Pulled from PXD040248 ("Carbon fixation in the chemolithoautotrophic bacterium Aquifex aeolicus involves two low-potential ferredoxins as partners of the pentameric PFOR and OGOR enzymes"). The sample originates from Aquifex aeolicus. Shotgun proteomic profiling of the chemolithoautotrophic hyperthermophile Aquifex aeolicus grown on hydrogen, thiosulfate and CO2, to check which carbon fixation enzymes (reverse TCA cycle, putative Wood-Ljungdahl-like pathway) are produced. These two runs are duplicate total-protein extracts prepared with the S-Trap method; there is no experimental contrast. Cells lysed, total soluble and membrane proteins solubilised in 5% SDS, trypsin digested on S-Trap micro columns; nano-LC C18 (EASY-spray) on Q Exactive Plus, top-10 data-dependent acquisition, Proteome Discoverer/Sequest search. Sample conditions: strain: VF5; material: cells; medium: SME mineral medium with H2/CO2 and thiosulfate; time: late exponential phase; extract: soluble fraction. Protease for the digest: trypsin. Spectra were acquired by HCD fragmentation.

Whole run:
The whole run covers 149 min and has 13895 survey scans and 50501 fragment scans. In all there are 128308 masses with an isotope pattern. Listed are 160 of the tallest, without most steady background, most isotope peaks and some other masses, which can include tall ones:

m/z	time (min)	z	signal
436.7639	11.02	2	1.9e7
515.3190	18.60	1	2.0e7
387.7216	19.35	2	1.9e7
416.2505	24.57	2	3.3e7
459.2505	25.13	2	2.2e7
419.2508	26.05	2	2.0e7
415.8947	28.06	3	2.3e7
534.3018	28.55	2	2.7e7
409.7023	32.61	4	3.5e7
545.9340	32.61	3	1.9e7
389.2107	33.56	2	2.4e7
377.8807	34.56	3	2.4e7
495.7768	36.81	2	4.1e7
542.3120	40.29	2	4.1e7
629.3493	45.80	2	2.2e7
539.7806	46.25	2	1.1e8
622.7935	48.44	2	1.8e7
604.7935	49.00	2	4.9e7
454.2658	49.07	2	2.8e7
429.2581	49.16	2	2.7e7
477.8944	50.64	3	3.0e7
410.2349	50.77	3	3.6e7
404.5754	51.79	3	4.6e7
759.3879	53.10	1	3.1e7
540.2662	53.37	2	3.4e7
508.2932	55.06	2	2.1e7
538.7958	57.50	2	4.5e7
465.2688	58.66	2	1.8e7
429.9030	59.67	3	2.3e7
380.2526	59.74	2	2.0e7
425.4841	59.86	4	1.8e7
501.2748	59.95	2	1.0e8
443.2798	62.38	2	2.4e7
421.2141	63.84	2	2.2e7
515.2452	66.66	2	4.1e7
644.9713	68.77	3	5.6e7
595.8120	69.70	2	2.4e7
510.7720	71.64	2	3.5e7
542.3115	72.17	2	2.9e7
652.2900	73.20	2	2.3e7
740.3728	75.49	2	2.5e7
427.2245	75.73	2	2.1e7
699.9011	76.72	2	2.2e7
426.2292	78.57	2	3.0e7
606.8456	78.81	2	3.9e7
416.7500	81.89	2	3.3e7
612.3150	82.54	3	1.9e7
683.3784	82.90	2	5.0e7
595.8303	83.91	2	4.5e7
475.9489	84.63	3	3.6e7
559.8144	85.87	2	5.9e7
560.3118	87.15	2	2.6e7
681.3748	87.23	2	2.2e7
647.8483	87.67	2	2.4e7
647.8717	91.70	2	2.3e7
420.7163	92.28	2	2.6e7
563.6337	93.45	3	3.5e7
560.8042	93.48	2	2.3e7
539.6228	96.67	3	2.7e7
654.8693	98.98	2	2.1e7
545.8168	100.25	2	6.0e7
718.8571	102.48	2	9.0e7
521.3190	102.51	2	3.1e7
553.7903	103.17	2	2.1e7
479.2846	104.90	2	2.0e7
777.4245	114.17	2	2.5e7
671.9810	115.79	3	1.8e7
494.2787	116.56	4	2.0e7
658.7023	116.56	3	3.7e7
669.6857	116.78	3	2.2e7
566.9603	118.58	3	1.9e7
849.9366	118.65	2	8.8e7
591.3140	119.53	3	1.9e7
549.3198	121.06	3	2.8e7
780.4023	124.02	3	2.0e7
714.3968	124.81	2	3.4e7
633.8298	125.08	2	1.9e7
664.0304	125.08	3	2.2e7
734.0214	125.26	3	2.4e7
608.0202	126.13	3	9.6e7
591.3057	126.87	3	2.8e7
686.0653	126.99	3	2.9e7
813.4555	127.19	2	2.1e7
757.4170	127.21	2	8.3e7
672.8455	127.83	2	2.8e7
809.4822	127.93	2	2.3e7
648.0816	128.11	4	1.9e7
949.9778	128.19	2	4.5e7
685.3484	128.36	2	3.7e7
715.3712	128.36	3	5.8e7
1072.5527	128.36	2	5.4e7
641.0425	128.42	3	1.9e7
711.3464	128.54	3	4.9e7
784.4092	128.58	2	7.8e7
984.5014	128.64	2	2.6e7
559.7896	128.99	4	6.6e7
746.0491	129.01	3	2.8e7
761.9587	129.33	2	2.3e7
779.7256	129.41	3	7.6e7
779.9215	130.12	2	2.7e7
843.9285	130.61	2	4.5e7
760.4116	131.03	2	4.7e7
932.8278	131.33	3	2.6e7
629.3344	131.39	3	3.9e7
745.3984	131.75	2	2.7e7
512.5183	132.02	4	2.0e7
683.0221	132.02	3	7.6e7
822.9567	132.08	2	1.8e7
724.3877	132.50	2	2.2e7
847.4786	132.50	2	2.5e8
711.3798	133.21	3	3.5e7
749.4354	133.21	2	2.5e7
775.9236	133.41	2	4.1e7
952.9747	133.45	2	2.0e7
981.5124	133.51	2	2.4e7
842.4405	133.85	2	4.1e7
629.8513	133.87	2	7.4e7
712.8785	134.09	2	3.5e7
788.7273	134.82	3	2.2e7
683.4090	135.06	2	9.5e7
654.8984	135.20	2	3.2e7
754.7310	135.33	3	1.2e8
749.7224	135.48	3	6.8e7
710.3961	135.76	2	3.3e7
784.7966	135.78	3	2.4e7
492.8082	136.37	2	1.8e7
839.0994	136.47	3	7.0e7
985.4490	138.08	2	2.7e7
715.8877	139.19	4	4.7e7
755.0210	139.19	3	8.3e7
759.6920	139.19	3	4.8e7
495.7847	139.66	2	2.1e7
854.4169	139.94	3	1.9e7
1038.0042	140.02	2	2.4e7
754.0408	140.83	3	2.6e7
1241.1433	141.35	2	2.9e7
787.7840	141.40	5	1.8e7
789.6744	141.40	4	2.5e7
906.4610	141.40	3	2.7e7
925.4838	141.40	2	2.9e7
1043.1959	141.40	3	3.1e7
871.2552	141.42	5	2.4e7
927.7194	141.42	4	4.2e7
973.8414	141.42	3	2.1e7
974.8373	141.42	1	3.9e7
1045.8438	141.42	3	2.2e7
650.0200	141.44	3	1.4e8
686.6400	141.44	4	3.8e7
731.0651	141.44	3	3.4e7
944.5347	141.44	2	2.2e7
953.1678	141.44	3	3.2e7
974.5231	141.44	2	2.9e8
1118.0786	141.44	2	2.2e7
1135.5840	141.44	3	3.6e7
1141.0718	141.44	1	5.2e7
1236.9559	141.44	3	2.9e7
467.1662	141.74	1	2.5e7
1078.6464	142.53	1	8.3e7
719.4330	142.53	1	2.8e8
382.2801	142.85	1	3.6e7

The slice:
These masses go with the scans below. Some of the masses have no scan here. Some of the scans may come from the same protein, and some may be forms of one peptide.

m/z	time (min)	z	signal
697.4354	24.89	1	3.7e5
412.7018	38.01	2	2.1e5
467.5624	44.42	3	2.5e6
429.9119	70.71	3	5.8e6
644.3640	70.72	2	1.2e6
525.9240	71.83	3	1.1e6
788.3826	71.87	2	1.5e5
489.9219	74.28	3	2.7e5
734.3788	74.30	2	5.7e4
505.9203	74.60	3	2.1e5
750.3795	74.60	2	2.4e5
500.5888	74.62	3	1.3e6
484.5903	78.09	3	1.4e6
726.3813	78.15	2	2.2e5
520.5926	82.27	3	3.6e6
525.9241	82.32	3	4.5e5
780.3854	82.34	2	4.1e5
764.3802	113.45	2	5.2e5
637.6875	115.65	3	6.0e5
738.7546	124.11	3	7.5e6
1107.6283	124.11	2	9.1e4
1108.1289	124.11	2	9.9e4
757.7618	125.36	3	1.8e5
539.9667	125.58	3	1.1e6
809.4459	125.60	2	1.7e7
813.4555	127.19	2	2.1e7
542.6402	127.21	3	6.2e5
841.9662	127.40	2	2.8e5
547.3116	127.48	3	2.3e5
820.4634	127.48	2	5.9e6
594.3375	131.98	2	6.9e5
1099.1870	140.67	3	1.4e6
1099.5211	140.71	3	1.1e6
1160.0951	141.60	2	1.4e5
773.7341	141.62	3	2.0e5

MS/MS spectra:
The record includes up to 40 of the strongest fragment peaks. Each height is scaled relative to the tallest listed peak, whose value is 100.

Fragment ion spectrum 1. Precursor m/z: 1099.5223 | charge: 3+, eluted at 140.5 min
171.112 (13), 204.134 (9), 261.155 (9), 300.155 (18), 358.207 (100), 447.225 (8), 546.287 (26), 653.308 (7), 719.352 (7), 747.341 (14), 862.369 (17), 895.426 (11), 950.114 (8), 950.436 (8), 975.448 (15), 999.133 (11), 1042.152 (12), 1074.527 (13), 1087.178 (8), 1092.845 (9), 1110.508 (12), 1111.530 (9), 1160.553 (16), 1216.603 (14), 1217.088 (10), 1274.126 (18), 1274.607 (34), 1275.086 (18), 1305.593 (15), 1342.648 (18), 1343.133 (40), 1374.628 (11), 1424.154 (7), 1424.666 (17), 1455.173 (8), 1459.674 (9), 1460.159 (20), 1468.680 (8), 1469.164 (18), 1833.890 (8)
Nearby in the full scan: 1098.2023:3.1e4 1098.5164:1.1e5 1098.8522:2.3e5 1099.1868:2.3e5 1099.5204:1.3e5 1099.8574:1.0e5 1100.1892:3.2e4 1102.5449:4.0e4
ID: VAEFYHDLVNC[+57.0215]IEELGVPRDFEDSTPGGK at M+3
Estimated probability: 0.90
Labelled peaks:
- b2, 171.11
- y2, 204.13
- y3, 261.16
- b3, 300.16
- y4, 358.21
- b4, 447.23
- y6, 546.29
- y12^2+, 653.31
- a6, 719.35
- b6, 747.34
- b7, 862.37
- b8, 975.45
- b9, 1074.53
- precursor-17^3+, 1092.85
- y20^2+, 1110.51
- y22^2+, 1216.60
- y23^2+, 1274.13
- y12, 1305.59
- y24^2+, 1342.65
- b23^2+, 1374.63
- y25^2+, 1424.15
- y25^2+ 13C, 1424.67
- b25-18^2+, 1459.67
- b25-17^2+, 1460.16
- b25^2+, 1468.68

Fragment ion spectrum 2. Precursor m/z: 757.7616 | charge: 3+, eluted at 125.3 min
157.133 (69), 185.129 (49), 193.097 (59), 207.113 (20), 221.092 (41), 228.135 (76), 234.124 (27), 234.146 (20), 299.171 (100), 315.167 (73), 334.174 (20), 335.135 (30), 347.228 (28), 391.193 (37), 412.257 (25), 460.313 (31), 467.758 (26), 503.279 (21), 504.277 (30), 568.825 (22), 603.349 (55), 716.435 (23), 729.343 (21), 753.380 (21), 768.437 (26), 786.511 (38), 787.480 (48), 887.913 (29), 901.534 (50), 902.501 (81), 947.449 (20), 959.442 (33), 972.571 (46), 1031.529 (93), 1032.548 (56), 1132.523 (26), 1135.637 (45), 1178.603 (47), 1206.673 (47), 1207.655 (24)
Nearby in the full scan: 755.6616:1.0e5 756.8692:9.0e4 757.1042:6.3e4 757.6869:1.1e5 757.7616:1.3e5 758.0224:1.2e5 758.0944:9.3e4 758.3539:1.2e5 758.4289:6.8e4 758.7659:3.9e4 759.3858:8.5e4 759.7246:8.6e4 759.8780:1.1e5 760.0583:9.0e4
ID: [+57.0215]-IGAIGGKNPSIAYADGGLVILSK
Estimated probability: 0.70
Labelled peaks:
- b2, 228.14
- y2, 234.15
- b3, 299.17
- y3, 347.23
- b4, 412.26
- y4, 460.31
- b10-18^2+, 467.76
- b12^2+, 568.83
- b8, 768.44
- y8, 786.51
- y9, 901.53
- y10, 972.57
- y11, 1135.64
- y12, 1206.67

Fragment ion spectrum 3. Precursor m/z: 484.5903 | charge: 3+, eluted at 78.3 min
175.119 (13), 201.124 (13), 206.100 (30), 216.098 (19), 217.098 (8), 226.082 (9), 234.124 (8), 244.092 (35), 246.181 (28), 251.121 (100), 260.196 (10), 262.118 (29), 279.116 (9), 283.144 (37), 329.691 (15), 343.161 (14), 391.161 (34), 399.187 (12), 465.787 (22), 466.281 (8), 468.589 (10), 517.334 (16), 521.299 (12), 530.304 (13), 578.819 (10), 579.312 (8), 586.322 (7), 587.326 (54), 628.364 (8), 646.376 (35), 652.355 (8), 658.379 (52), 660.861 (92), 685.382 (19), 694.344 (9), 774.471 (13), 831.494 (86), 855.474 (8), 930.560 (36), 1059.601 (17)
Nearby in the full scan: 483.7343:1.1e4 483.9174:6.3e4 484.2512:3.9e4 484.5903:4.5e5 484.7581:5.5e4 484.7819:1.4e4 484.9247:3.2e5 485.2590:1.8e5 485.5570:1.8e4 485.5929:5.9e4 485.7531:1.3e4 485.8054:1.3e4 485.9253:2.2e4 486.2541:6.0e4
ID: MFNEVGKETGLVK
Estimated probability: 0.99
Labelled peaks:
- int. NE-28, 216.10
- int. NE-18, 226.08
- int. FN-28, 234.12
- int. NE, 244.09
- y2, 246.18
- a2, 251.12
- int. FN, 262.12
- b2, 279.12
- int. NEV, 343.16
- int. FNE, 391.16
- y9^2+, 465.79
- y5, 517.33
- y10-18^2+, 521.30
- y10^2+, 530.30
- y11-17^2+, 578.82
- y11^2+, 587.33
- y6-18, 628.36
- y6, 646.38
- y12^2+, 660.86
- y7, 774.47
- y8, 831.49
- y9, 930.56
- y10, 1059.60

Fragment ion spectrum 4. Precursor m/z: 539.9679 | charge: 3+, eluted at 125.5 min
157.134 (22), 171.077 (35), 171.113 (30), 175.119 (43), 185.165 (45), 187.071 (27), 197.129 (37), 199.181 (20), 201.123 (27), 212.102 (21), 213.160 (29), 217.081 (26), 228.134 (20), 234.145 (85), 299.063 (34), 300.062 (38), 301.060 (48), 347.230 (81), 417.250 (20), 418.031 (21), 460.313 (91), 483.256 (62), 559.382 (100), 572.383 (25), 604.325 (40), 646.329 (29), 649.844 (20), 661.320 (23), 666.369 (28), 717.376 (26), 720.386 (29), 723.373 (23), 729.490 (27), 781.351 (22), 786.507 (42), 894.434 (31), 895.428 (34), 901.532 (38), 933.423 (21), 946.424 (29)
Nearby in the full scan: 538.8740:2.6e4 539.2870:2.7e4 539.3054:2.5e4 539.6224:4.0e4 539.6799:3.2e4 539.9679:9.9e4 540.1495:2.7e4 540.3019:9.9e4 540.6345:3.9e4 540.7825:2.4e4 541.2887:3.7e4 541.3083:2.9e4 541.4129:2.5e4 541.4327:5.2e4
ID: NPSIAYADGGLVILSK
Estimated probability: 0.99
Labelled peaks:
- int. GL, 171.11
- int. LV-28, 185.17
- int. AD, 187.07
- int. SI, 201.12
- b2, 212.10
- int. LV, 213.16
- int. GGL, 228.13
- y2, 234.15
- y3, 347.23
- y4, 460.31
- b5, 483.26
- y5, 559.38
- b6, 646.33
- y7, 729.49
- y8, 786.51
- y9, 901.53
- b10, 946.42

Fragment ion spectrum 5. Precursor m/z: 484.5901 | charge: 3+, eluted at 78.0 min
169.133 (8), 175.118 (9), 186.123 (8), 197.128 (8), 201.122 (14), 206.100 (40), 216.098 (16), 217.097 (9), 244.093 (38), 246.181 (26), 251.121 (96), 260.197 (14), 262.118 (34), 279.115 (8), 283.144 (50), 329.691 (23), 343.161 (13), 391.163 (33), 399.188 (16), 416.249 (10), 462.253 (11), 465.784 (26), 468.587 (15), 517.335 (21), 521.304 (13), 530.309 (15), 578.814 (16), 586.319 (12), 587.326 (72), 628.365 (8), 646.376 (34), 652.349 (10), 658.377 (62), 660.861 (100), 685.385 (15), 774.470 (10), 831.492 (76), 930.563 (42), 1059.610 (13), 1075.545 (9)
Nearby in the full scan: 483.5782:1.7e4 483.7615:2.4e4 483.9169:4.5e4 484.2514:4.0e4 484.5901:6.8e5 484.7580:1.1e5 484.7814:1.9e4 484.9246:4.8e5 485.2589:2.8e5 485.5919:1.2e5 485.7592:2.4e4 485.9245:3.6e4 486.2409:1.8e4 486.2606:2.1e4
Same precursor as scan 3 and at about the same time. Shared peaks include that scan's y7, y8, y9, y9^2+, y10, y10^2+, y11^2+ and y12^2+.
ID: MFNEVGKETGLVK
Estimated probability: 0.99
Labelled peaks:
- int. GK, 186.12
- int. NE-28, 216.10
- int. NE, 244.09
- y2, 246.18
- a2, 251.12
- int. FN, 262.12
- b2, 279.12
- int. NEV, 343.16
- int. FNE, 391.16
- y8^2+, 416.25
- y9^2+, 465.78
- y5, 517.34
- y10-18^2+, 521.30
- y10^2+, 530.31
- y11-17^2+, 578.81
- y11^2+, 587.33
- y6-18, 628.37
- y6, 646.38
- y12-17^2+, 652.35
- y12^2+, 660.86
- y7, 774.47
- y8, 831.49
- y9, 930.56
- y10, 1059.61

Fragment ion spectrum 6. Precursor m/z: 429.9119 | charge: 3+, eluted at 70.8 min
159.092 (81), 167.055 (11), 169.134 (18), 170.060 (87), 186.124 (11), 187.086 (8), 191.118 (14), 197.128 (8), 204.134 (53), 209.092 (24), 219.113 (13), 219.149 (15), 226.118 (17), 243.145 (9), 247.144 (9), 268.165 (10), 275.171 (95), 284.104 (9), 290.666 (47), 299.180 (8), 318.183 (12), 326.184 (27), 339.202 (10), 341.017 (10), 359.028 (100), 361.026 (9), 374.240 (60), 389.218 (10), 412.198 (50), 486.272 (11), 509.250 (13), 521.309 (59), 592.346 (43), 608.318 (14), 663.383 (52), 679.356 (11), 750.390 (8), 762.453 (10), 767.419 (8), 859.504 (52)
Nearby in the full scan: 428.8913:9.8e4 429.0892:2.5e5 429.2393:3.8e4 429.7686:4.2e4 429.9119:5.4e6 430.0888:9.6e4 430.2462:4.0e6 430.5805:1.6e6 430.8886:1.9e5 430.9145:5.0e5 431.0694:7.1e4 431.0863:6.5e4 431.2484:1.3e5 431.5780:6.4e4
ID: WNKPVAAFVAGK
Estimated probability: 0.99
Labelled peaks:
- immonium W, 159.09
- int. PV-28, 169.13
- y2-18, 186.12
- int. AF-28, 191.12
- int. PV, 197.13
- y2, 204.13
- int. AF, 219.11
- int. FV-28, 219.15
- int. NK, 243.15
- int. FV, 247.14
- int. PVA, 268.17
- y3, 275.17
- b2-17, 284.10
- int. AFV, 318.18
- int. PVAA, 339.20
- y4, 374.24
- int. VAAF, 389.22
- b3-17, 412.20
- int. PVAAF, 486.27
- b4-17, 509.25
- y5, 521.31
- y6, 592.35
- b5-17, 608.32
- y7, 663.38
- b6-17, 679.36
- b7-17, 750.39
- y8, 762.45
- b7, 767.42
- y9, 859.50

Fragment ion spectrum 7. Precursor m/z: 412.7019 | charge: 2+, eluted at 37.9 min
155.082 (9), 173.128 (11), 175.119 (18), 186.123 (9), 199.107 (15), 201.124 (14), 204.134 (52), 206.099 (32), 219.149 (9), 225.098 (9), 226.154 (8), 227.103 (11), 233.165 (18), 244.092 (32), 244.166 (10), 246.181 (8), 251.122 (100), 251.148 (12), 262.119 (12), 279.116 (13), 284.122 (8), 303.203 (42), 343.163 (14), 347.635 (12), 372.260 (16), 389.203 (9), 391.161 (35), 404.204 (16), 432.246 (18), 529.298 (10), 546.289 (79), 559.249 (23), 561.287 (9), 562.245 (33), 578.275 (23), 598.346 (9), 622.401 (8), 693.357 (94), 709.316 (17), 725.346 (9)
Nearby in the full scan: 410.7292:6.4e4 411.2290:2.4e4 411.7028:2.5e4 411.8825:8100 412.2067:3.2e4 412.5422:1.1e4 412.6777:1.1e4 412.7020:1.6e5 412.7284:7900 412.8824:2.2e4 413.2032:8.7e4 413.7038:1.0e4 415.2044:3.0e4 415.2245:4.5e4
Against scan 5, the neutral mass is about 627.36 Da lighter. The peaks in common include scan 5's b2. Moved by the same mass: that scan's y8 to 204.13 (y2 here), y9 to 303.20 (y3 here), y10 to 432.25 (y4 here).
ID: MFNEVGK
Estimated probability: 0.99
Labelled peaks:
- y2-18, 186.12
- y2, 204.13
- int. NE, 244.09
- a2, 251.12
- int. FN, 262.12
- b2, 279.12
- y3, 303.20
- int. NEV, 343.16
- int. FNE, 391.16
- y4, 432.25
- y5, 546.29
- y6, 693.36

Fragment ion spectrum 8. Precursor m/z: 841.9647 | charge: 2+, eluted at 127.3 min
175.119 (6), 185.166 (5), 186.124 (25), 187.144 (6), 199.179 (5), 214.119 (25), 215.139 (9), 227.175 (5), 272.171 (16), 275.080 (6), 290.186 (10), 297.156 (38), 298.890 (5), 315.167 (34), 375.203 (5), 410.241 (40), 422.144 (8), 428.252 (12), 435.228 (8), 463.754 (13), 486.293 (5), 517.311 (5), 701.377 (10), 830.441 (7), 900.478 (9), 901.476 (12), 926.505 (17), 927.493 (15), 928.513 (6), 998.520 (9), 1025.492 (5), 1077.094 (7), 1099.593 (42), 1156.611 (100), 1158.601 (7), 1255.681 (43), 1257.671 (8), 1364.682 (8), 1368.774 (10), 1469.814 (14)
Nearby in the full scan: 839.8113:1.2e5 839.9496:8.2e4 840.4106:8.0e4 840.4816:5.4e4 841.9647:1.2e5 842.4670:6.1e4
ID: [+57.0215]-GVTIVGPTSLGC[+57.0215]IVPR
Estimated probability: 0.65
Labelled peaks:
- y1, 175.12
- a2, 186.12
- int. TI-28, 187.14
- b2, 214.12
- int. TI, 215.14
- y2, 272.17
- b3-18, 297.16
- b3, 315.17
- b4-18, 410.24
- b4, 428.25
- y6, 701.38
- y10, 1099.59
- y11, 1156.61
- y12, 1255.68
- y13, 1368.77
- y14, 1469.81

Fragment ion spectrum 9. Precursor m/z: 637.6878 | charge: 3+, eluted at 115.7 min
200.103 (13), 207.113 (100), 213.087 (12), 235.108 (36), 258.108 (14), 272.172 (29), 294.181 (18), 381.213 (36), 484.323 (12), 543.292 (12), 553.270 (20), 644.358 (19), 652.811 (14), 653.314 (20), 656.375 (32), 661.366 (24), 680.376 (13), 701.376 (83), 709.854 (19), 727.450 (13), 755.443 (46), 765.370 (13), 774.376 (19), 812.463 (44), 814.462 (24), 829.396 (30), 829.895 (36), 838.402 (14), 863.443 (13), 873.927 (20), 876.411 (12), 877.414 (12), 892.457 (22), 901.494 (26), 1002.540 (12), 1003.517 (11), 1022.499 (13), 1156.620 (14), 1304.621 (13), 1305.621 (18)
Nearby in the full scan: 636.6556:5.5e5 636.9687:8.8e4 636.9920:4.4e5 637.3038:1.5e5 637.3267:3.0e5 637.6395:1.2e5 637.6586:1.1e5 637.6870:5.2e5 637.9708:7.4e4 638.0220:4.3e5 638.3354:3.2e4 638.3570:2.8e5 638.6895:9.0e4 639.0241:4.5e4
ID: ERGVTIVGPTSLGC[+57.0215]IVPR
Estimated probability: 0.99
Labelled peaks:
- y2, 272.17
- y4, 484.32
- b5, 543.29
- y5, 644.36
- b6, 656.38
- y6, 701.38
- a7, 727.45
- b7, 755.44
- b8, 812.46
- y7, 814.46
- y8, 901.49
- y9, 1002.54
- y11, 1156.62

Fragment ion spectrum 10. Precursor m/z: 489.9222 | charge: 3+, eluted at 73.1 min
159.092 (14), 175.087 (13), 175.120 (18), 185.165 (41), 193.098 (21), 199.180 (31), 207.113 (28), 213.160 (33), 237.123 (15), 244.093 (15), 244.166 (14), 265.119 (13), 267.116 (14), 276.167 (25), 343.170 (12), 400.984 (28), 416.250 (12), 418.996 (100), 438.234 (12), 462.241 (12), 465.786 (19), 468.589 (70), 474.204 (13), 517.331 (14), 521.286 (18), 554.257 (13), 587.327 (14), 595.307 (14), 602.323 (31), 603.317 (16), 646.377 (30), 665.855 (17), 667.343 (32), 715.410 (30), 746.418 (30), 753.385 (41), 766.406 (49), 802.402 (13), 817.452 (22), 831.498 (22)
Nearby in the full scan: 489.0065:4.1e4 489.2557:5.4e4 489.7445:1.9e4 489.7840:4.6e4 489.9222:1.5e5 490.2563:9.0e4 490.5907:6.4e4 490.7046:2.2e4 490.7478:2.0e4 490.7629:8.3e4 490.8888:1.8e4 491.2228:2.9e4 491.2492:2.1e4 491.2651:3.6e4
Against scan 3, the neutral mass is about 16.00 Da heavier. Shared peaks include scan 3's y5, y6, y8, y9^2+ and y11^2+.
ID: M[+15.9949]FNEVGKETGLVK
Estimated probability: 0.90
Labelled peaks:
- a2, 267.12
- y8^2+, 416.25
- y9^2+, 465.79
- precursor-64^3+, 468.59
- y5, 517.33
- y11^2+, 587.33
- y6, 646.38
- y8, 831.50

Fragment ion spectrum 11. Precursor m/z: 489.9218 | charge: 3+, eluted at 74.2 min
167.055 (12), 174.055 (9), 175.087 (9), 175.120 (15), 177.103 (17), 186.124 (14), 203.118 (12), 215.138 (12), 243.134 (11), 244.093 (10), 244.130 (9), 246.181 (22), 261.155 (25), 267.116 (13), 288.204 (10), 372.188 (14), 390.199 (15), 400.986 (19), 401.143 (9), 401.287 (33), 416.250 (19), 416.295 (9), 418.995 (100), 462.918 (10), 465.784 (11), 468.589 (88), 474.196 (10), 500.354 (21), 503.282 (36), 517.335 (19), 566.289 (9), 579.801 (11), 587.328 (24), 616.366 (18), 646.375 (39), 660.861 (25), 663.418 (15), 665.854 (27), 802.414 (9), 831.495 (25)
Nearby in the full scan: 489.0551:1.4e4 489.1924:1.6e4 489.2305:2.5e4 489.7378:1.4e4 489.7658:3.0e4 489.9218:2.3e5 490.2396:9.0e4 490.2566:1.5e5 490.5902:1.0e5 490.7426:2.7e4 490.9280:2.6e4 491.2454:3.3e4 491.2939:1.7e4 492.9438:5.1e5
Same precursor as scan 10. Shared peaks include that scan's y5, y6, y8, y8^2+, y9^2+ and y11^2+.
ID: M[+15.9949]FNEVGKETGLVK
Estimated probability: 0.99
Labelled peaks:
- y2, 246.18
- a2, 267.12
- y8^2+, 416.25
- y9^2+, 465.78
- precursor-64^3+, 468.59
- b4-64, 474.20
- y5, 517.34
- y11^2+, 587.33
- y6, 646.38
- y12^2+, 660.86
- y8, 831.50

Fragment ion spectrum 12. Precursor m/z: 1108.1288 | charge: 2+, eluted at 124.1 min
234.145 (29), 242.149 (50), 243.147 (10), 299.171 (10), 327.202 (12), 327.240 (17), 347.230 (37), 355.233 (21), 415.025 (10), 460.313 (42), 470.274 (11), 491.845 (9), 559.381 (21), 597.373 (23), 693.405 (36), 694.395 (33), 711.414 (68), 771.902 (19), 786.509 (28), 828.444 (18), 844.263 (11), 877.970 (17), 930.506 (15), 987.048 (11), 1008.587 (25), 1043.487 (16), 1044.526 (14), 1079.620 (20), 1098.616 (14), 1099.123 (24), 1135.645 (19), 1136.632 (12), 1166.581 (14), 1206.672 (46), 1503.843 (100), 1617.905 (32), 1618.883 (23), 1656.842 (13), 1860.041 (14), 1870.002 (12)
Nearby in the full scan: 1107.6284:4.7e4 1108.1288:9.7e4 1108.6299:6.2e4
ID: IGAIGGKNPSIAYADGGLVILSK at M+1
Estimated probability: 0.99
Labelled peaks:
- y2, 234.15
- b3, 242.15
- int. KN, 243.15
- int. GAIG, 299.17
- int. GGLV, 327.20
- a4, 327.24
- y3, 347.23
- b4, 355.23
- y4, 460.31
- y5, 559.38
- b7, 597.37
- b8-18, 693.41
- b8-17, 694.40
- b8, 711.41
- b17^2+, 771.90
- y8, 786.51
- b18^2+, 828.44
- b19^2+, 877.97
- y19^2+, 930.51
- y20^2+, 987.05
- b11, 1008.59
- b12, 1079.62
- precursor-18^2+, 1098.62
- precursor-17^2+, 1099.12
- y11, 1135.65
- y12, 1206.67
- y15, 1503.84
- y16, 1617.91
- y19, 1860.04

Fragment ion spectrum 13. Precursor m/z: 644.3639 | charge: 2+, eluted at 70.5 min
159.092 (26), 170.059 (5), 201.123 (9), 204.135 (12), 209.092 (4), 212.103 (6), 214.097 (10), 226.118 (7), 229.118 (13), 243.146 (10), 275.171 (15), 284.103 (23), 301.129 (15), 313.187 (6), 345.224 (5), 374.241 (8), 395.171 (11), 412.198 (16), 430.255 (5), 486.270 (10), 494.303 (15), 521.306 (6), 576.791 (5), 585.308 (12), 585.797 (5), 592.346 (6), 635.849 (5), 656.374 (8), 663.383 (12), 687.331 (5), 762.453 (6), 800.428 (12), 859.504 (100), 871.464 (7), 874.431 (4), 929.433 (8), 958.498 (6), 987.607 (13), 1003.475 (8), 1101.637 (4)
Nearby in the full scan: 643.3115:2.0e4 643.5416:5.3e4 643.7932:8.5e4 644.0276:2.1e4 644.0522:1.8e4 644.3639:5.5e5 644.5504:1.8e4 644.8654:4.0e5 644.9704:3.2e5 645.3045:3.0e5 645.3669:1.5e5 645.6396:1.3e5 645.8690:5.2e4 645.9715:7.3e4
Same neutral mass as scan 6, at another charge and at about the same time. Recurring here: scan 6's y2, y3, y4, y5, y6, y7, y8 and y9.
ID: WNKPVAAFVAGK
Estimated probability: 0.99
Labelled peaks:
- immonium W, 159.09
- y2, 204.14
- int. NK, 243.15
- y3, 275.17
- b2-17, 284.10
- b2, 301.13
- y4, 374.24
- b3-17, 412.20
- y9^2+, 430.26
- int. PVAAF, 486.27
- y10^2+, 494.30
- y5, 521.31
- y6, 592.35
- precursor-17^2+, 635.85
- y7, 663.38
- y8, 762.45
- y9, 859.50
- y10, 987.61
- y11, 1101.64

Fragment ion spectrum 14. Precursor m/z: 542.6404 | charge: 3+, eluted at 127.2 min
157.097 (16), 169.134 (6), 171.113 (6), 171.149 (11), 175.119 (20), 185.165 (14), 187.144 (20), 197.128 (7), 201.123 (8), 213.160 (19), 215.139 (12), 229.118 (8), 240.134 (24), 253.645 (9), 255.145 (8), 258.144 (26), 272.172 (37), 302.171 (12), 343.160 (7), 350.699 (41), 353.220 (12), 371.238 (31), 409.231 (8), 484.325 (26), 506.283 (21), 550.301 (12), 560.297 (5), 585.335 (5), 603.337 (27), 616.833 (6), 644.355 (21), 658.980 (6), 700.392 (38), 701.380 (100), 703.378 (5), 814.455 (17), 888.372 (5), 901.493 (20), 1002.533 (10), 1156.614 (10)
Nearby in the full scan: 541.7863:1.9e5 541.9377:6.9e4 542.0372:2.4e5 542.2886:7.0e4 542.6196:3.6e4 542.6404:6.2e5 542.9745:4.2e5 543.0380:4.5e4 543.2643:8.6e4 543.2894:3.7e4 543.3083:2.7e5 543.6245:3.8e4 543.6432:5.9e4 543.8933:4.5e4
Against scan 9, the neutral mass is about 285.14 Da lighter. Shared peaks include that scan's y2, y4, y5, y6, y7, y8, y9 and y11. Moved by the same mass: that scan's b5 to 258.14 (b3 here).
ID: GVTIVGPTSLGC[+57.0215]IVPR
Estimated probability: 0.99
Labelled peaks:
- b2, 157.10
- int. VP-28, 169.13
- int. LG, 171.11
- y1, 175.12
- int. IV-28, 185.17
- int. TI-28, 187.14
- int. VP, 197.13
- int. VT, 201.12
- int. IV, 213.16
- int. TI, 215.14
- b3-18, 240.13
- y2-17, 255.15
- b3, 258.14
- y2, 272.17
- int. TSL, 302.17
- b4-18, 353.22
- y3, 371.24
- y4, 484.33
- y10^2+, 550.30
- y5, 644.36
- y6, 701.38
- y7, 814.46
- y8, 901.49
- y9, 1002.53
- y11, 1156.61
Probable co-eluting peptide: VENFEEGTFVLVVPPPPHR [z=4] - b2 229.12, b3 343.16, y3 409.23, y4 506.28, y5 603.34, y6 700.39

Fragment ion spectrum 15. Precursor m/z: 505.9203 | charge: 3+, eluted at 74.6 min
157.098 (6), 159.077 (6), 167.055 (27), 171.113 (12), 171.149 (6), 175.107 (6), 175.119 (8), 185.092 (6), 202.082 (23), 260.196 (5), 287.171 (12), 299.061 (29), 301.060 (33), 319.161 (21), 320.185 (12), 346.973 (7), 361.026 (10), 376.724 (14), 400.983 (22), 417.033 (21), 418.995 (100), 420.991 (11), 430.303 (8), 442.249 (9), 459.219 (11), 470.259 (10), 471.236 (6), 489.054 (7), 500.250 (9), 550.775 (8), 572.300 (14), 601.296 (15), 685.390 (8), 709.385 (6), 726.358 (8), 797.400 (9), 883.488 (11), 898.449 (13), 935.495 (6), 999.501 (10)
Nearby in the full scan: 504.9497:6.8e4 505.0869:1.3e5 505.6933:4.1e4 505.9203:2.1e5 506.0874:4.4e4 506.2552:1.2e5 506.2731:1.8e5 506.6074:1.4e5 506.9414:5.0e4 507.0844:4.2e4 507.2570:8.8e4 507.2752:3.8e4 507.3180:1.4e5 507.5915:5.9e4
ID: SGGLTTTTAEM[+15.9949]FKR
Estimated probability: 0.99
Labelled peaks:
- y1, 175.12
- b3, 202.08
- y8^2+, 500.25
- y9^2+, 550.78
- y10^2+, 601.30
- y5, 726.36
- y6, 797.40
- y7, 898.45
- y8-64, 935.50
- y8, 999.50

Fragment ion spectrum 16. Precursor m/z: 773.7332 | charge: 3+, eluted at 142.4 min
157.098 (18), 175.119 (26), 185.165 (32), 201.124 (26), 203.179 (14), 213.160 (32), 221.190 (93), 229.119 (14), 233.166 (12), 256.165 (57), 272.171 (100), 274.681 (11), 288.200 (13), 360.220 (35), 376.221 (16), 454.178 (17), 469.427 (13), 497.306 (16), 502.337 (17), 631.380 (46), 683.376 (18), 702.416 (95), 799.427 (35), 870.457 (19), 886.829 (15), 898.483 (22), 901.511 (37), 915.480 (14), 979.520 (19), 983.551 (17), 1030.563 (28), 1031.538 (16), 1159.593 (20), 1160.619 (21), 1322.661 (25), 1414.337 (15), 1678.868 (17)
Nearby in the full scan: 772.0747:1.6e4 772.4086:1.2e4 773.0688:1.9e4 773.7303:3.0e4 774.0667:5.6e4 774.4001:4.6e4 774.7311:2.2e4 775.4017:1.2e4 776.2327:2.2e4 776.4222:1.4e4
ID: GVVIQGEVGGTYEEQAAETILR
Estimated probability: 0.99
Labelled peaks:
- b2, 157.10
- y1, 175.12
- int. VI-28, 185.17
- int. EV-28, 201.12
- int. VI, 213.16
- int. EV, 229.12
- b3, 256.17
- y2, 288.20
- b5, 497.31
- y4, 502.34
- y5, 631.38
- b7, 683.38
- y6, 702.42
- y8, 901.51
- b11-18, 979.52
- y9, 1030.56
- y10, 1159.59
- y11, 1322.66

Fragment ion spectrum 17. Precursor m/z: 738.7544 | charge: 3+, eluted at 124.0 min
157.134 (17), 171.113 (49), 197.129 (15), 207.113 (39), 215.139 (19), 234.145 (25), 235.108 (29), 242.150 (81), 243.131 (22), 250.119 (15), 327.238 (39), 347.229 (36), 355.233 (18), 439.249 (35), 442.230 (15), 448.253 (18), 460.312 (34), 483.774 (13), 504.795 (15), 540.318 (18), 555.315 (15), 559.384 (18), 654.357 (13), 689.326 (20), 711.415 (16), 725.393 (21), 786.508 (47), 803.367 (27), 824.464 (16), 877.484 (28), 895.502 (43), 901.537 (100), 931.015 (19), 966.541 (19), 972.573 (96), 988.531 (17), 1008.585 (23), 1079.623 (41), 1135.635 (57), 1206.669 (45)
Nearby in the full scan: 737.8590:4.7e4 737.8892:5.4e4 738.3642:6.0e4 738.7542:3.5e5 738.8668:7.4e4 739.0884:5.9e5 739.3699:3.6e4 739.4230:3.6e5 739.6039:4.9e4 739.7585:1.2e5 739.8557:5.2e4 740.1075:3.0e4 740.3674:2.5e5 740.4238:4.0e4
Relative to scan 4, the neutral mass is about 596.36 Da heavier. Recurring here: scan 4's y2, y3, y4, y5, y8 and y9. Moved by the same mass: that scan's b5 to 1079.62 (b12 here).
ID: IGAIGGKNPSIAYADGGLVILSK
Estimated probability: 0.99
Labelled peaks:
- b2, 171.11
- int. AY-28, 207.11
- y2, 234.15
- int. AY, 235.11
- b3, 242.15
- a4, 327.24
- y3, 347.23
- b4, 355.23
- b10-18^2+, 439.25
- b10^2+, 448.25
- y4, 460.31
- b11^2+, 504.80
- b12^2+, 540.32
- y5, 559.38
- b8, 711.42
- y8, 786.51
- b10-18, 877.48
- b10, 895.50
- y9, 901.54
- y10, 972.57
- b11, 1008.59
- b12, 1079.62
- y11, 1135.64
- y12, 1206.67

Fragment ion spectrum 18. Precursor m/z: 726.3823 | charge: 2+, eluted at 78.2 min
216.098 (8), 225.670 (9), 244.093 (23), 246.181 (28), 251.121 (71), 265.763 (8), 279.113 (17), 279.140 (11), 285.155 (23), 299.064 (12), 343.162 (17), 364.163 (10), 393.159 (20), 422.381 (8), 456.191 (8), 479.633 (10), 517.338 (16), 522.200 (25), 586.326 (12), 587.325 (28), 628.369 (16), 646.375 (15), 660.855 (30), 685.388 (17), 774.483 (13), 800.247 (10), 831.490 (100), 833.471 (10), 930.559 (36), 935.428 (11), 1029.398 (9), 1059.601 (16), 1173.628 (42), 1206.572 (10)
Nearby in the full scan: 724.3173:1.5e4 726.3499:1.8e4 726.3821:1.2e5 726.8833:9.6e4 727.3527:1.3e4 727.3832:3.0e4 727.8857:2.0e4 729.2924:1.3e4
Same neutral mass as scan 3, in a different charge state and at about the same time. The peaks in common include that scan's y2, y5, y6, y8, y9, y10, y11^2+ and y12^2+.
ID: MFNEVGKETGLVK
Estimated probability: 0.99
Labelled peaks:
- int. NE-28, 216.10
- int. NE, 244.09
- y2, 246.18
- a2, 251.12
- b2, 279.11
- int. NEV, 343.16
- b3, 393.16
- y5, 517.34
- b4, 522.20
- y11^2+, 587.33
- y6-18, 628.37
- y6, 646.38
- y12^2+, 660.86
- y8, 831.49
- y9, 930.56
- b8, 935.43
- y10, 1059.60
- b11, 1206.57

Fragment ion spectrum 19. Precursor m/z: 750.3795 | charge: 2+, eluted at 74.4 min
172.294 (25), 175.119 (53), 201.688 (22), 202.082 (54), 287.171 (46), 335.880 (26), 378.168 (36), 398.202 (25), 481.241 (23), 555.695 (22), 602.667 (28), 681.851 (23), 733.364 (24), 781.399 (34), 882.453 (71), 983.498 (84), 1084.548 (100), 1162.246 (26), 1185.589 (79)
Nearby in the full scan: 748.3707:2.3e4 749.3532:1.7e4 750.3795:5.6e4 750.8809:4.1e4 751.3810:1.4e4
Relative to scan 15, the neutral mass is about 15.99 Da lighter. The peaks in common include that scan's b3 and y1. Shifted by that mass: scan 15's y6 to 781.40, y7 to 882.45, y8 to 983.50.
ID: SGGLTTTTAEMFKR
Estimated probability: 0.99
Labelled peaks:
- y1, 175.12
- b3, 202.08
- b5-18, 398.20
- y6, 781.40
- y7, 882.45
- y8, 983.50
- y9, 1084.55
- y10, 1185.59

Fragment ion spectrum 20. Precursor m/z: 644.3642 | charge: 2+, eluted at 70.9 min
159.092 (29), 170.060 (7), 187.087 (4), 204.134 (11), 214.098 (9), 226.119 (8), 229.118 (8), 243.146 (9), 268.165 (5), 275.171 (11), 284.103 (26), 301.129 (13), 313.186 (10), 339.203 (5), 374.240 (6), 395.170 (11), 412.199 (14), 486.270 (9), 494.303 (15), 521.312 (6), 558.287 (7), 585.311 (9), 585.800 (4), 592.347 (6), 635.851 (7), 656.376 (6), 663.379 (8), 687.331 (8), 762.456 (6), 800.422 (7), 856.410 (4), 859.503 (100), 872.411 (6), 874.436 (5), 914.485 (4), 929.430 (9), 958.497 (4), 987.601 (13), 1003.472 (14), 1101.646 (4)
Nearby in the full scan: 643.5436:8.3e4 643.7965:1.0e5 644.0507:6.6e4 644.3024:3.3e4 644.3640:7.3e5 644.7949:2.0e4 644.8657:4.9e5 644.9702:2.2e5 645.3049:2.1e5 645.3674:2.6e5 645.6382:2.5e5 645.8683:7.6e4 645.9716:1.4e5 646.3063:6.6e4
The same neutral mass as scan 6, in a different charge state and at about the same time. Shared peaks include scan 6's y2, y3, y4, y5, y6, y7, y8 and y9.
ID: WNKPVAAFVAGK
Estimated probability: 0.99
Labelled peaks:
- immonium W, 159.09
- y2, 204.13
- int. NK, 243.15
- int. PVA, 268.17
- y3, 275.17
- b2-17, 284.10
- b2, 301.13
- int. PVAA, 339.20
- y4, 374.24
- b3-17, 412.20
- int. PVAAF, 486.27
- y10^2+, 494.30
- y5, 521.31
- y6, 592.35
- precursor-17^2+, 635.85
- y7, 663.38
- y8, 762.46
- y9, 859.50
- b8, 914.49
- y10, 987.60
- y11, 1101.65

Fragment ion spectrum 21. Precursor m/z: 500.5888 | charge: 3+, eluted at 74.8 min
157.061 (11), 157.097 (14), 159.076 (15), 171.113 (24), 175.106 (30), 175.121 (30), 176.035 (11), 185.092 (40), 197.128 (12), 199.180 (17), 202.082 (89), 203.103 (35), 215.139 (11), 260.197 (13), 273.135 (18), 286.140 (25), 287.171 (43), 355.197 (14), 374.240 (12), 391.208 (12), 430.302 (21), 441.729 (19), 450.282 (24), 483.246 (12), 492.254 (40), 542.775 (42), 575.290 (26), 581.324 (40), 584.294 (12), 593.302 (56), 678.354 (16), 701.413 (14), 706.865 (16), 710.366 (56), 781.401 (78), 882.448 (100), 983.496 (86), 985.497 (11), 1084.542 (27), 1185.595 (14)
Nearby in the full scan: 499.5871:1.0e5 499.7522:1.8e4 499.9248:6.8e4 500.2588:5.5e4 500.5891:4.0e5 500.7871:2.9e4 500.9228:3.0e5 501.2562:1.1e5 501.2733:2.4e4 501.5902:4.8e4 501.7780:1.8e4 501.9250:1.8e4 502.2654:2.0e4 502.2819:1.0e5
The same neutral mass as scan 19, in a different charge state and at about the same time. Recurring here: scan 19's b3, y1, y6, y7, y8, y9 and y10.
ID: SGGLTTTTAEMFKR
Estimated probability: 0.99
Labelled peaks:
- int. GL, 171.11
- y1, 175.12
- int. TT-18, 185.09
- int. LT-18, 197.13
- b3, 202.08
- int. TT, 203.10
- int. LT, 215.14
- y6^2+, 391.21
- y7^2+, 441.73
- y3, 450.28
- y8-18^2+, 483.25
- y8^2+, 492.25
- y9^2+, 542.78
- y4, 581.32
- y10-18^2+, 584.29
- y10^2+, 593.30
- y12^2+, 678.35
- y13^2+, 706.87
- y5, 710.37
- y6, 781.40
- y7, 882.45
- y8, 983.50
- y9, 1084.54
- y10, 1185.60

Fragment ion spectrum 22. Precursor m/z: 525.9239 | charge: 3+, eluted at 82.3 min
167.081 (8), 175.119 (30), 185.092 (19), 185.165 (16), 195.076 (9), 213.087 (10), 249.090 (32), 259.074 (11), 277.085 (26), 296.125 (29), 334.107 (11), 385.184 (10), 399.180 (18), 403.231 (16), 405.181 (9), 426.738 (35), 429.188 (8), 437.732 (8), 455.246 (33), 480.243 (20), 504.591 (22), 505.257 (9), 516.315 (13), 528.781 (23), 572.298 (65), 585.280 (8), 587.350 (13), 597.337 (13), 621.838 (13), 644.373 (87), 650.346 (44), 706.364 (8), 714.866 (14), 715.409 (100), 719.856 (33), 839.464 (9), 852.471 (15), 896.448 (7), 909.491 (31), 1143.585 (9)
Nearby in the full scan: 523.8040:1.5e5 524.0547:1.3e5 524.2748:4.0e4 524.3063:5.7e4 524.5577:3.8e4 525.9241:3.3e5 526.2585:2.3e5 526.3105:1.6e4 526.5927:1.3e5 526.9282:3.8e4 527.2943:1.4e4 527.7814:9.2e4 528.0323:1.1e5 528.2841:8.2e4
ID: M[+15.9949]EGVSFGHAGAIVER
Estimated probability: 0.99
Labelled peaks:
- y1, 175.12
- b2-64, 213.09
- a2, 249.09
- b2-18, 259.07
- b2, 277.09
- b3, 334.11
- y3, 403.23
- y8^2+, 426.74
- int. SFGH, 429.19
- y9^2+, 455.25
- precursor-64^3+, 504.59
- y4, 516.32
- y10^2+, 528.78
- y11^2+, 572.30
- y5, 587.35
- y12^2+, 621.84
- y6, 644.37
- y13^2+, 650.35
- y14^2+, 714.87
- y7, 715.41
- y8, 852.47
- y9, 909.49
- y11, 1143.59

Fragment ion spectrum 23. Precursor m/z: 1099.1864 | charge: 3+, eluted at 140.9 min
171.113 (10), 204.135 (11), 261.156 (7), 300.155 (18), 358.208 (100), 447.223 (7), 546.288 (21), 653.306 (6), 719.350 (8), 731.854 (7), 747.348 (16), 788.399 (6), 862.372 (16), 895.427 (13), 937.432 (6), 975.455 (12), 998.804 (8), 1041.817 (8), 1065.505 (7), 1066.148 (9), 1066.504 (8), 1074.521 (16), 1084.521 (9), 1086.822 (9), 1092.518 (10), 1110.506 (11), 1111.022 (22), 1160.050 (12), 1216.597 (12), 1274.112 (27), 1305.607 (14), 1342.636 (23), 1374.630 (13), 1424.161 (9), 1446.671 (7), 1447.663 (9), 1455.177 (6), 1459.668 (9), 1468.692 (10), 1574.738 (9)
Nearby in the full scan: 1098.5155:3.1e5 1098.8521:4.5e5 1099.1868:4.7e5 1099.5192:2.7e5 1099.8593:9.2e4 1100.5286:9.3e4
ID: VAEFYHDLVNC[+57.0215]IEELGVPRDFEDSTPGGK at M+2
Estimated probability: 0.99
Labelled peaks:
- b2, 171.11
- y2, 204.14
- y3, 261.16
- b3, 300.16
- y4, 358.21
- b4, 447.22
- y6, 546.29
- y12^2+, 653.31
- a6, 719.35
- b6, 747.35
- b7, 862.37
- y9, 937.43
- b8, 975.46
- y26^3+, 998.80
- y27^3+, 1041.82
- b9, 1074.52
- precursor-18^3+, 1092.52
- y20^2+, 1110.51
- y21^2+, 1160.05
- y22^2+, 1216.60
- y23^2+, 1274.11
- y12, 1305.61
- y24^2+, 1342.64
- b23^2+, 1374.63
- y25^2+, 1424.16
- b25-18^2+, 1459.67
- b25^2+, 1468.69

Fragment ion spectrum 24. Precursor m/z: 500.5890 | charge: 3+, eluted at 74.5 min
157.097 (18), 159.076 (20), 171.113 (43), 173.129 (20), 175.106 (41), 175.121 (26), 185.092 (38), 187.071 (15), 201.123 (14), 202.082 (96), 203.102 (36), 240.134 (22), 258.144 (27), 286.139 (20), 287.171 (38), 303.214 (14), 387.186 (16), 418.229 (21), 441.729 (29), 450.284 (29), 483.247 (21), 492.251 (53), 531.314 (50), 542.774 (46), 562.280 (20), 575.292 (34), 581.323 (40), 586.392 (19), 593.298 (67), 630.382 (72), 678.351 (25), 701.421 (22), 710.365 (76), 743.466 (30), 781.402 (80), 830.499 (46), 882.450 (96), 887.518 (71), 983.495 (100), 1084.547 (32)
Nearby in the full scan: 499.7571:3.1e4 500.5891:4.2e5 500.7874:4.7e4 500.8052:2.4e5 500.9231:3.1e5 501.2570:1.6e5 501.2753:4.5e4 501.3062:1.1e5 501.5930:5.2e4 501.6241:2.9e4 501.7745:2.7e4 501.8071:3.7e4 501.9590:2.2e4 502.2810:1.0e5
Same precursor as scan 21 and at about the same time. Recurring here: that scan's y7, y7^2+, y8, y8^2+, y9, y9^2+, y10^2+ and y12^2+.
ID: SGGLTTTTAEMFKR
Estimated probability: 0.99
Labelled peaks:
- int. TT-28, 175.11
- y1, 175.12
- int. TT-18, 185.09
- b3, 202.08
- int. TT, 203.10
- y2, 303.21
- y7^2+, 441.73
- y3, 450.28
- y8-18^2+, 483.25
- y8^2+, 492.25
- y9^2+, 542.77
- y4, 581.32
- y10^2+, 593.30
- y12^2+, 678.35
- y5, 710.37
- y6, 781.40
- y7, 882.45
- y8, 983.50
- y9, 1084.55
Probable co-eluting peptide: LGSLVIEAAK [z=2] - b2 171.11, b3 258.14, y4 418.23, y5 531.31, y6 630.38, y7 743.47, y8 830.50, y9 887.52

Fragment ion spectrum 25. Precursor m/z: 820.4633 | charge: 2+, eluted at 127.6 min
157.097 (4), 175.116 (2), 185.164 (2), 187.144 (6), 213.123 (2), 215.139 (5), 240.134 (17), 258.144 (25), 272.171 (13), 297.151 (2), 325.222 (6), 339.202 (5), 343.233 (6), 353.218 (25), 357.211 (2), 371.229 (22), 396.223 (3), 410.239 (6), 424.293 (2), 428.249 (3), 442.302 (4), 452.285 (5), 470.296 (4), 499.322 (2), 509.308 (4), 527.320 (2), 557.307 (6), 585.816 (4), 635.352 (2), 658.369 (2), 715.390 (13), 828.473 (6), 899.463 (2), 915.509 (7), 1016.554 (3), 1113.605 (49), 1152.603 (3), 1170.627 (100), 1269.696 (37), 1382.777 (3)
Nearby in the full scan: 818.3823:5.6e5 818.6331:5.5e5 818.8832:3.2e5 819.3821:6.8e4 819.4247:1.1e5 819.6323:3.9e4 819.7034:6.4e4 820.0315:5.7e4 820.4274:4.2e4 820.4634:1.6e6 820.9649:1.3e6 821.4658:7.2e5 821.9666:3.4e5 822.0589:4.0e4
Against scan 14, the neutral mass is about 14.01 Da heavier. Shared peaks include scan 14's b2, b3, y1 and y2. Moved by the same mass: that scan's y5 to 658.37, y6 to 715.39, y7 to 828.47, y8 to 915.51, y9 to 1016.55.
ID: GVTIVGPTSLGC[+71.0371]IVPR
Estimated probability: 0.70
Labelled peaks:
- b2, 157.10
- y1, 175.12
- int. TI-28, 187.14
- int. TI, 215.14
- b3-18, 240.13
- b3, 258.14
- y2, 272.17
- a4, 343.23
- b4-18, 353.22
- b4, 371.23
- a5, 442.30
- b5-18, 452.29
- b5, 470.30
- a6, 499.32
- b6-18, 509.31
- b6, 527.32
- y10^2+, 557.31
- y11^2+, 585.82
- y12^2+, 635.35
- y5, 658.37
- y6, 715.39
- y7, 828.47
- y8, 915.51
- y9, 1016.55
- y10, 1113.61
- y11, 1170.63
- b13, 1269.70
- y13, 1382.78

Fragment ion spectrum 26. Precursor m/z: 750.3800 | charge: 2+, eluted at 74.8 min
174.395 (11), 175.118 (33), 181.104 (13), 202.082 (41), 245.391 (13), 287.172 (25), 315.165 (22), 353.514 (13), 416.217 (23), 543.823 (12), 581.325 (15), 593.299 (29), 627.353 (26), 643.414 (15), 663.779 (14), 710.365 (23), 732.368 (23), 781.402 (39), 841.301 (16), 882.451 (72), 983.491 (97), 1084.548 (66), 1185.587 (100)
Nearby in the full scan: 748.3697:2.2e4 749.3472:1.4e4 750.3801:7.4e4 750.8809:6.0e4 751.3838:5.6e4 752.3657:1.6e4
Same neutral mass as scan 24, at another charge and at about the same time. Shared peaks include scan 24's y1, y4, y5, y6, y7, y8, y9 and y10^2+.
ID: SGGLTTTTAEMFKR
Estimated probability: 0.99
Labelled peaks:
- y1, 175.12
- b3, 202.08
- a4, 287.17
- b4, 315.17
- b5, 416.22
- y4, 581.33
- y10^2+, 593.30
- y5, 710.37
- y6, 781.40
- y7, 882.45
- y8, 983.49
- y9, 1084.55
- y10, 1185.59

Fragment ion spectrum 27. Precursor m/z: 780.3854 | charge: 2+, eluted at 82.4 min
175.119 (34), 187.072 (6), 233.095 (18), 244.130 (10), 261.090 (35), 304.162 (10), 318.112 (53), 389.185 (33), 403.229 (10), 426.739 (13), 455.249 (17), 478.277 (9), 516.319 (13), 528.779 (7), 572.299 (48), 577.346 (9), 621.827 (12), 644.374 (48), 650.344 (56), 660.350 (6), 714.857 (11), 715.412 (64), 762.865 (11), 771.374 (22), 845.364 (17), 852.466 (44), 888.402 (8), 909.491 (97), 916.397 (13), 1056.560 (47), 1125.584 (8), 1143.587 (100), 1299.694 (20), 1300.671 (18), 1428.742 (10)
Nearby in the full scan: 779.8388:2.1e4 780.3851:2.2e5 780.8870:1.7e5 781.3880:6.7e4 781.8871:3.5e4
Relative to scan 22, the neutral mass is about 15.99 Da lighter. Recurring here: that scan's y9, y9^2+, y10^2+, y11, y11^2+, y12^2+, y13^2+ and y14^2+. Shifted by that mass: that scan's b2 to 261.09, b3 to 318.11.
ID: MEGVSFGHAGAIVER
Estimated probability: 0.99
Labelled peaks:
- y1, 175.12
- int. EG, 187.07
- a2, 233.10
- int. GVS, 244.13
- b2, 261.09
- y2, 304.16
- b3, 318.11
- y3, 403.23
- y8^2+, 426.74
- y9^2+, 455.25
- y4, 516.32
- y10^2+, 528.78
- y11^2+, 572.30
- y12^2+, 621.83
- y6, 644.37
- y13^2+, 650.34
- y14^2+, 714.86
- y7, 715.41
- precursor-18^2+, 771.37
- b8, 845.36
- y8, 852.47
- a9, 888.40
- y9, 909.49
- b9, 916.40
- y10, 1056.56
- y11-18, 1125.58
- y11, 1143.59
- y13, 1299.69
- y14, 1428.74

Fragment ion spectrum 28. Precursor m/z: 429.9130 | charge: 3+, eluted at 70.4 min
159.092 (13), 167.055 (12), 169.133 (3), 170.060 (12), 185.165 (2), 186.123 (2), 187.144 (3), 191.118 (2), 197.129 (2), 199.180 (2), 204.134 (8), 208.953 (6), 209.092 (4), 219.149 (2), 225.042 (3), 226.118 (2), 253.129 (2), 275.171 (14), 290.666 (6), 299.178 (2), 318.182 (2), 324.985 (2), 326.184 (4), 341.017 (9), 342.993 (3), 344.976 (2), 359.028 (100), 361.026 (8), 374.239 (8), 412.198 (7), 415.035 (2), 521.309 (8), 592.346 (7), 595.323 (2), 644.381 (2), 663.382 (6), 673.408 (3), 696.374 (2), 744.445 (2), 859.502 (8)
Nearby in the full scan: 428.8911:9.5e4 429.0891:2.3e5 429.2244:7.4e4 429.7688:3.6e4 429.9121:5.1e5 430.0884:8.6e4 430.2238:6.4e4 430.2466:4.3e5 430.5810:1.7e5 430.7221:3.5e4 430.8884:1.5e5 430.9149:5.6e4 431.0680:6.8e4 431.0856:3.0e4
The same precursor as scan 6 and at about the same time. Shared peaks include that scan's y2, y3, y4, y5, y6, y7 and y9.
ID: WNKPVAAFVAGK
Estimated probability: 0.99
Labelled peaks:
- immonium W, 159.09
- y2-18, 186.12
- y2, 204.13
- y3, 275.17
- int. AFV, 318.18
- y4, 374.24
- b3-17, 412.20
- y5, 521.31
- y6, 592.35
- y7, 663.38
- y9, 859.50

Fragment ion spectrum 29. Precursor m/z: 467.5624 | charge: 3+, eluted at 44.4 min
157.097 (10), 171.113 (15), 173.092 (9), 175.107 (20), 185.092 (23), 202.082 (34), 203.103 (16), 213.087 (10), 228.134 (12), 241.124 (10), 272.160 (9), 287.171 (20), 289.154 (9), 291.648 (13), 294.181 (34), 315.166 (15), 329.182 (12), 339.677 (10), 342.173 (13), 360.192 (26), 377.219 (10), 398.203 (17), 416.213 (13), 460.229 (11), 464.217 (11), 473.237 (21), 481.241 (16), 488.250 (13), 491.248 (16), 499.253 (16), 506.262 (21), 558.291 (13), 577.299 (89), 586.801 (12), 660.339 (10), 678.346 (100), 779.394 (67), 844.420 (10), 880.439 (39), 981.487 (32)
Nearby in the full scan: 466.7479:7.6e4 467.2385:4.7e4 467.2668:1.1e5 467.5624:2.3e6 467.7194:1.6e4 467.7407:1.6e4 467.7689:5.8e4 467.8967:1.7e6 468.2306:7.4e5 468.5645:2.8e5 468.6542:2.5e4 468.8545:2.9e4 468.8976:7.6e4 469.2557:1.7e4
ID: SGGLTTTTAEM[+57.0215]FK
Estimated probability: 0.25
Other contenders: SGGLTTTTAE[+57.0215]MFK (0.10)
Labelled peaks, taking the likeliest candidate:
- b3, 202.08
- a4, 287.17
- y2, 294.18
- b4, 315.17
- b5-18, 398.20
- b5, 416.21
- b6-18, 499.25

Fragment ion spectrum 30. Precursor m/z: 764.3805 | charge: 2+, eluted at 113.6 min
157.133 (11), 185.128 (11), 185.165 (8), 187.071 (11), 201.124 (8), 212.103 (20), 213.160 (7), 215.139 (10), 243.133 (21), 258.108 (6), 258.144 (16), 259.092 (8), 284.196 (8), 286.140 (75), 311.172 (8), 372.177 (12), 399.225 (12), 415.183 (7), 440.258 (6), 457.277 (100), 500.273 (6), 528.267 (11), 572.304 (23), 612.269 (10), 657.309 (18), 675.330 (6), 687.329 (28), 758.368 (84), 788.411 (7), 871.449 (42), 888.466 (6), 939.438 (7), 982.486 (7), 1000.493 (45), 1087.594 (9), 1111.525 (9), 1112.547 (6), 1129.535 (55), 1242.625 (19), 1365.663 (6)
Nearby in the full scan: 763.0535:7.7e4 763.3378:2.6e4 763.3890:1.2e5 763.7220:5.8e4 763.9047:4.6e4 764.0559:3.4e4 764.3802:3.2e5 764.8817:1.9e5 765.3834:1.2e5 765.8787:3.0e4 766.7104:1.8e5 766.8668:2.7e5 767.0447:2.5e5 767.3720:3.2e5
ID: ADVLEEIADDPNVK
Estimated probability: 0.99
Labelled peaks:
- int. IA-28, 157.13
- int. IA, 185.13
- int. VL-28, 185.17
- b2, 187.07
- int. PN, 212.10
- int. VL, 213.16
- int. LE-28, 215.14
- int. LE, 243.13
- a3, 258.14
- int. EE, 259.09
- b3, 286.14
- int. PNV, 311.17
- int. LEE, 372.18
- b4, 399.23
- int. IADD, 415.18
- y4, 457.28
- a5, 500.27
- b5, 528.27
- y5, 572.30
- b6, 657.31
- y6, 687.33
- y7, 758.37
- y8, 871.45
- y9-18, 982.49
- y9, 1000.49
- y10-18, 1111.53
- y10, 1129.54
- y11, 1242.63

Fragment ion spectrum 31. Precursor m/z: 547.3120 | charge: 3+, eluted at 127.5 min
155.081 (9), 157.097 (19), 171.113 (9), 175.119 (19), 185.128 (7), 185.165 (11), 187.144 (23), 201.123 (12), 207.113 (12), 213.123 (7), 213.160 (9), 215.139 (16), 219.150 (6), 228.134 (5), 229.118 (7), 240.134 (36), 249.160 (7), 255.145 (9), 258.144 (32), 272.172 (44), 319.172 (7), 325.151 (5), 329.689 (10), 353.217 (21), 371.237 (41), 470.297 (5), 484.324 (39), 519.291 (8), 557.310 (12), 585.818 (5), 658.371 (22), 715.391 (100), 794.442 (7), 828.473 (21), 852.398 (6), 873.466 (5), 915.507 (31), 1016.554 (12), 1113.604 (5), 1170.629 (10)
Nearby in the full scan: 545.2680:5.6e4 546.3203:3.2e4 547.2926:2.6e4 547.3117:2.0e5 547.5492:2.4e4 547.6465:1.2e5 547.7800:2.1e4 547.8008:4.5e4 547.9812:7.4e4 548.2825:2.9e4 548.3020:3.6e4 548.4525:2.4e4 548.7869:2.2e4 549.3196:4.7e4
Against scan 14, this peptide measures about 14.01 Da heavier. The peaks in common include scan 14's b2, b3, y1, y2, y3 and y4. Moved by the same mass: scan 14's y5 to 658.37, y6 to 715.39, y7 to 828.47, y8 to 915.51, y9 to 1016.55.
ID: GVTIVGPTSLGC[+71.0371]IVPR
Estimated probability: 0.90
Labelled peaks:
- int. GP, 155.08
- b2, 157.10
- int. LG, 171.11
- y1, 175.12
- int. IV-28, 185.17
- int. TI-28, 187.14
- int. VT, 201.12
- int. IV, 213.16
- int. TI, 215.14
- b3-18, 240.13
- y2-17, 255.15
- b3, 258.14
- y2, 272.17
- y5^2+, 329.69
- b4-18, 353.22
- y3, 371.24
- b5, 470.30
- y4, 484.32
- y10^2+, 557.31
- y11^2+, 585.82
- y5, 658.37
- y6, 715.39
- b9-18, 794.44
- y7, 828.47
- y8, 915.51
- y9, 1016.55
- y10, 1113.60
- y11, 1170.63

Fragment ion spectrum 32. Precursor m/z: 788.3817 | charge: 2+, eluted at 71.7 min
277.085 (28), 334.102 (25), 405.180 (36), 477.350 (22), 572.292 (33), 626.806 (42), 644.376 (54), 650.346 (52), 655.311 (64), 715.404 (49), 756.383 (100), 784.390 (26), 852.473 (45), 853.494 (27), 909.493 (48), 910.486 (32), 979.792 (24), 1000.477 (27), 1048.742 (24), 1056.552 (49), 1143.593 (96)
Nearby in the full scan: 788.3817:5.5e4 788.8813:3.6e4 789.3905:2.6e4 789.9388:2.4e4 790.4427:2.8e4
The same neutral mass as scan 22, in a different charge state, but 11 min earlier. The peaks in common include that scan's b3, y6, y7, y8, y9, y11, y11^2+ and y13^2+.
ID: M[+15.9949]EGVSFGHAGAIVER
Estimated probability: 0.99
Labelled peaks:
- b2, 277.09
- b3, 334.10
- y11^2+, 572.29
- y6, 644.38
- y13^2+, 650.35
- y7, 715.40
- precursor-64^2+, 756.38
- y8, 852.47
- y9, 909.49
- y10, 1056.55
- y11, 1143.59

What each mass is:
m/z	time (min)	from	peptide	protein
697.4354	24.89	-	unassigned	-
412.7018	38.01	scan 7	MFNEVGK	sucD1
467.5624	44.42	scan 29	SGGLTTTTAEM[+57.0215]FK (only a guess)	sucD1, if the peptide is right
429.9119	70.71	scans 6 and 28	WNKPVAAFVAGK	sucD1
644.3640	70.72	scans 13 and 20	WNKPVAAFVAGK	sucD1
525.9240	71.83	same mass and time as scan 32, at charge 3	M[+15.9949]EGVSFGHAGAIVER	sucD1
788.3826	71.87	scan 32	M[+15.9949]EGVSFGHAGAIVER	sucD1
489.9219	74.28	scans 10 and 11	M[+15.9949]FNEVGKETGLVK	sucD1
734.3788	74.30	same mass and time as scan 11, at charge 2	M[+15.9949]FNEVGKETGLVK	sucD1
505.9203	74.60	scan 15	SGGLTTTTAEM[+15.9949]FKR	sucD1
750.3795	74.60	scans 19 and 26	SGGLTTTTAEMFKR	sucD1
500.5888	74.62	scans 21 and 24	SGGLTTTTAEMFKR	sucD1
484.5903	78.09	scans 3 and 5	MFNEVGKETGLVK	sucD1
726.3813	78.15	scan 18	MFNEVGKETGLVK	sucD1
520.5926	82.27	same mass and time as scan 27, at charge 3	MEGVSFGHAGAIVER	sucD1
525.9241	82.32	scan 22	M[+15.9949]EGVSFGHAGAIVER	sucD1
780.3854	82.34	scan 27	MEGVSFGHAGAIVER	sucD1
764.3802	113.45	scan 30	ADVLEEIADDPNVK	sucD1
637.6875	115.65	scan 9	ERGVTIVGPTSLGC[+57.0215]IVPR	sucD1
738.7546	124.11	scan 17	IGAIGGKNPSIAYADGGLVILSK	sucD1
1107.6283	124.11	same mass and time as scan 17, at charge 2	IGAIGGKNPSIAYADGGLVILSK	sucD1
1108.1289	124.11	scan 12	IGAIGGKNPSIAYADGGLVILSK at M+1	sucD1
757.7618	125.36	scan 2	[+57.0215]-IGAIGGKNPSIAYADGGLVILSK (uncertain)	sucD1, if the peptide is right
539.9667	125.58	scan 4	NPSIAYADGGLVILSK	sucD1
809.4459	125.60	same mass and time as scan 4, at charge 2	NPSIAYADGGLVILSK	sucD1
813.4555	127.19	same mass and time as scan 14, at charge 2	GVTIVGPTSLGC[+57.0215]IVPR	sucD1
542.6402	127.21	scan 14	GVTIVGPTSLGC[+57.0215]IVPR	sucD1
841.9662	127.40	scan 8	[+57.0215]-GVTIVGPTSLGC[+57.0215]IVPR (uncertain)	sucD1, if the peptide is right
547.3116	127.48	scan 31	GVTIVGPTSLGC[+71.0371]IVPR	sucD1
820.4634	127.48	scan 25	GVTIVGPTSLGC[+71.0371]IVPR (uncertain)	sucD1, if the peptide is right
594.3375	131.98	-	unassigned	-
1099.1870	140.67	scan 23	VAEFYHDLVNC[+57.0215]IEELGVPRDFEDSTPGGK at M+2	sucD1
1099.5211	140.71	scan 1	VAEFYHDLVNC[+57.0215]IEELGVPRDFEDSTPGGK at M+3	sucD1
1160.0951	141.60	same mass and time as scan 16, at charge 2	GVVIQGEVGGTYEEQAAETILR	sucD1
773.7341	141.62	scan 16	GVVIQGEVGGTYEEQAAETILR	sucD1

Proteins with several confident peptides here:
- Scans 1, 3, 4, 5, 6, 7, 9, 10, 11, 12, 13, 14, 15, 16, 17, 18, 19, 20, 21, 22, 23, 24, 26, 27, 28, 30, 31 and 32: 12 peptides of Succinyl-CoA ligase alpha subunit (sucD1, O67729). These scans cover residues 145-162, 167-203, 225-260, 267-278, 283-297 and 308-349 of its 368 residues. Scans 2, 8, 25 and 29 may belong here too.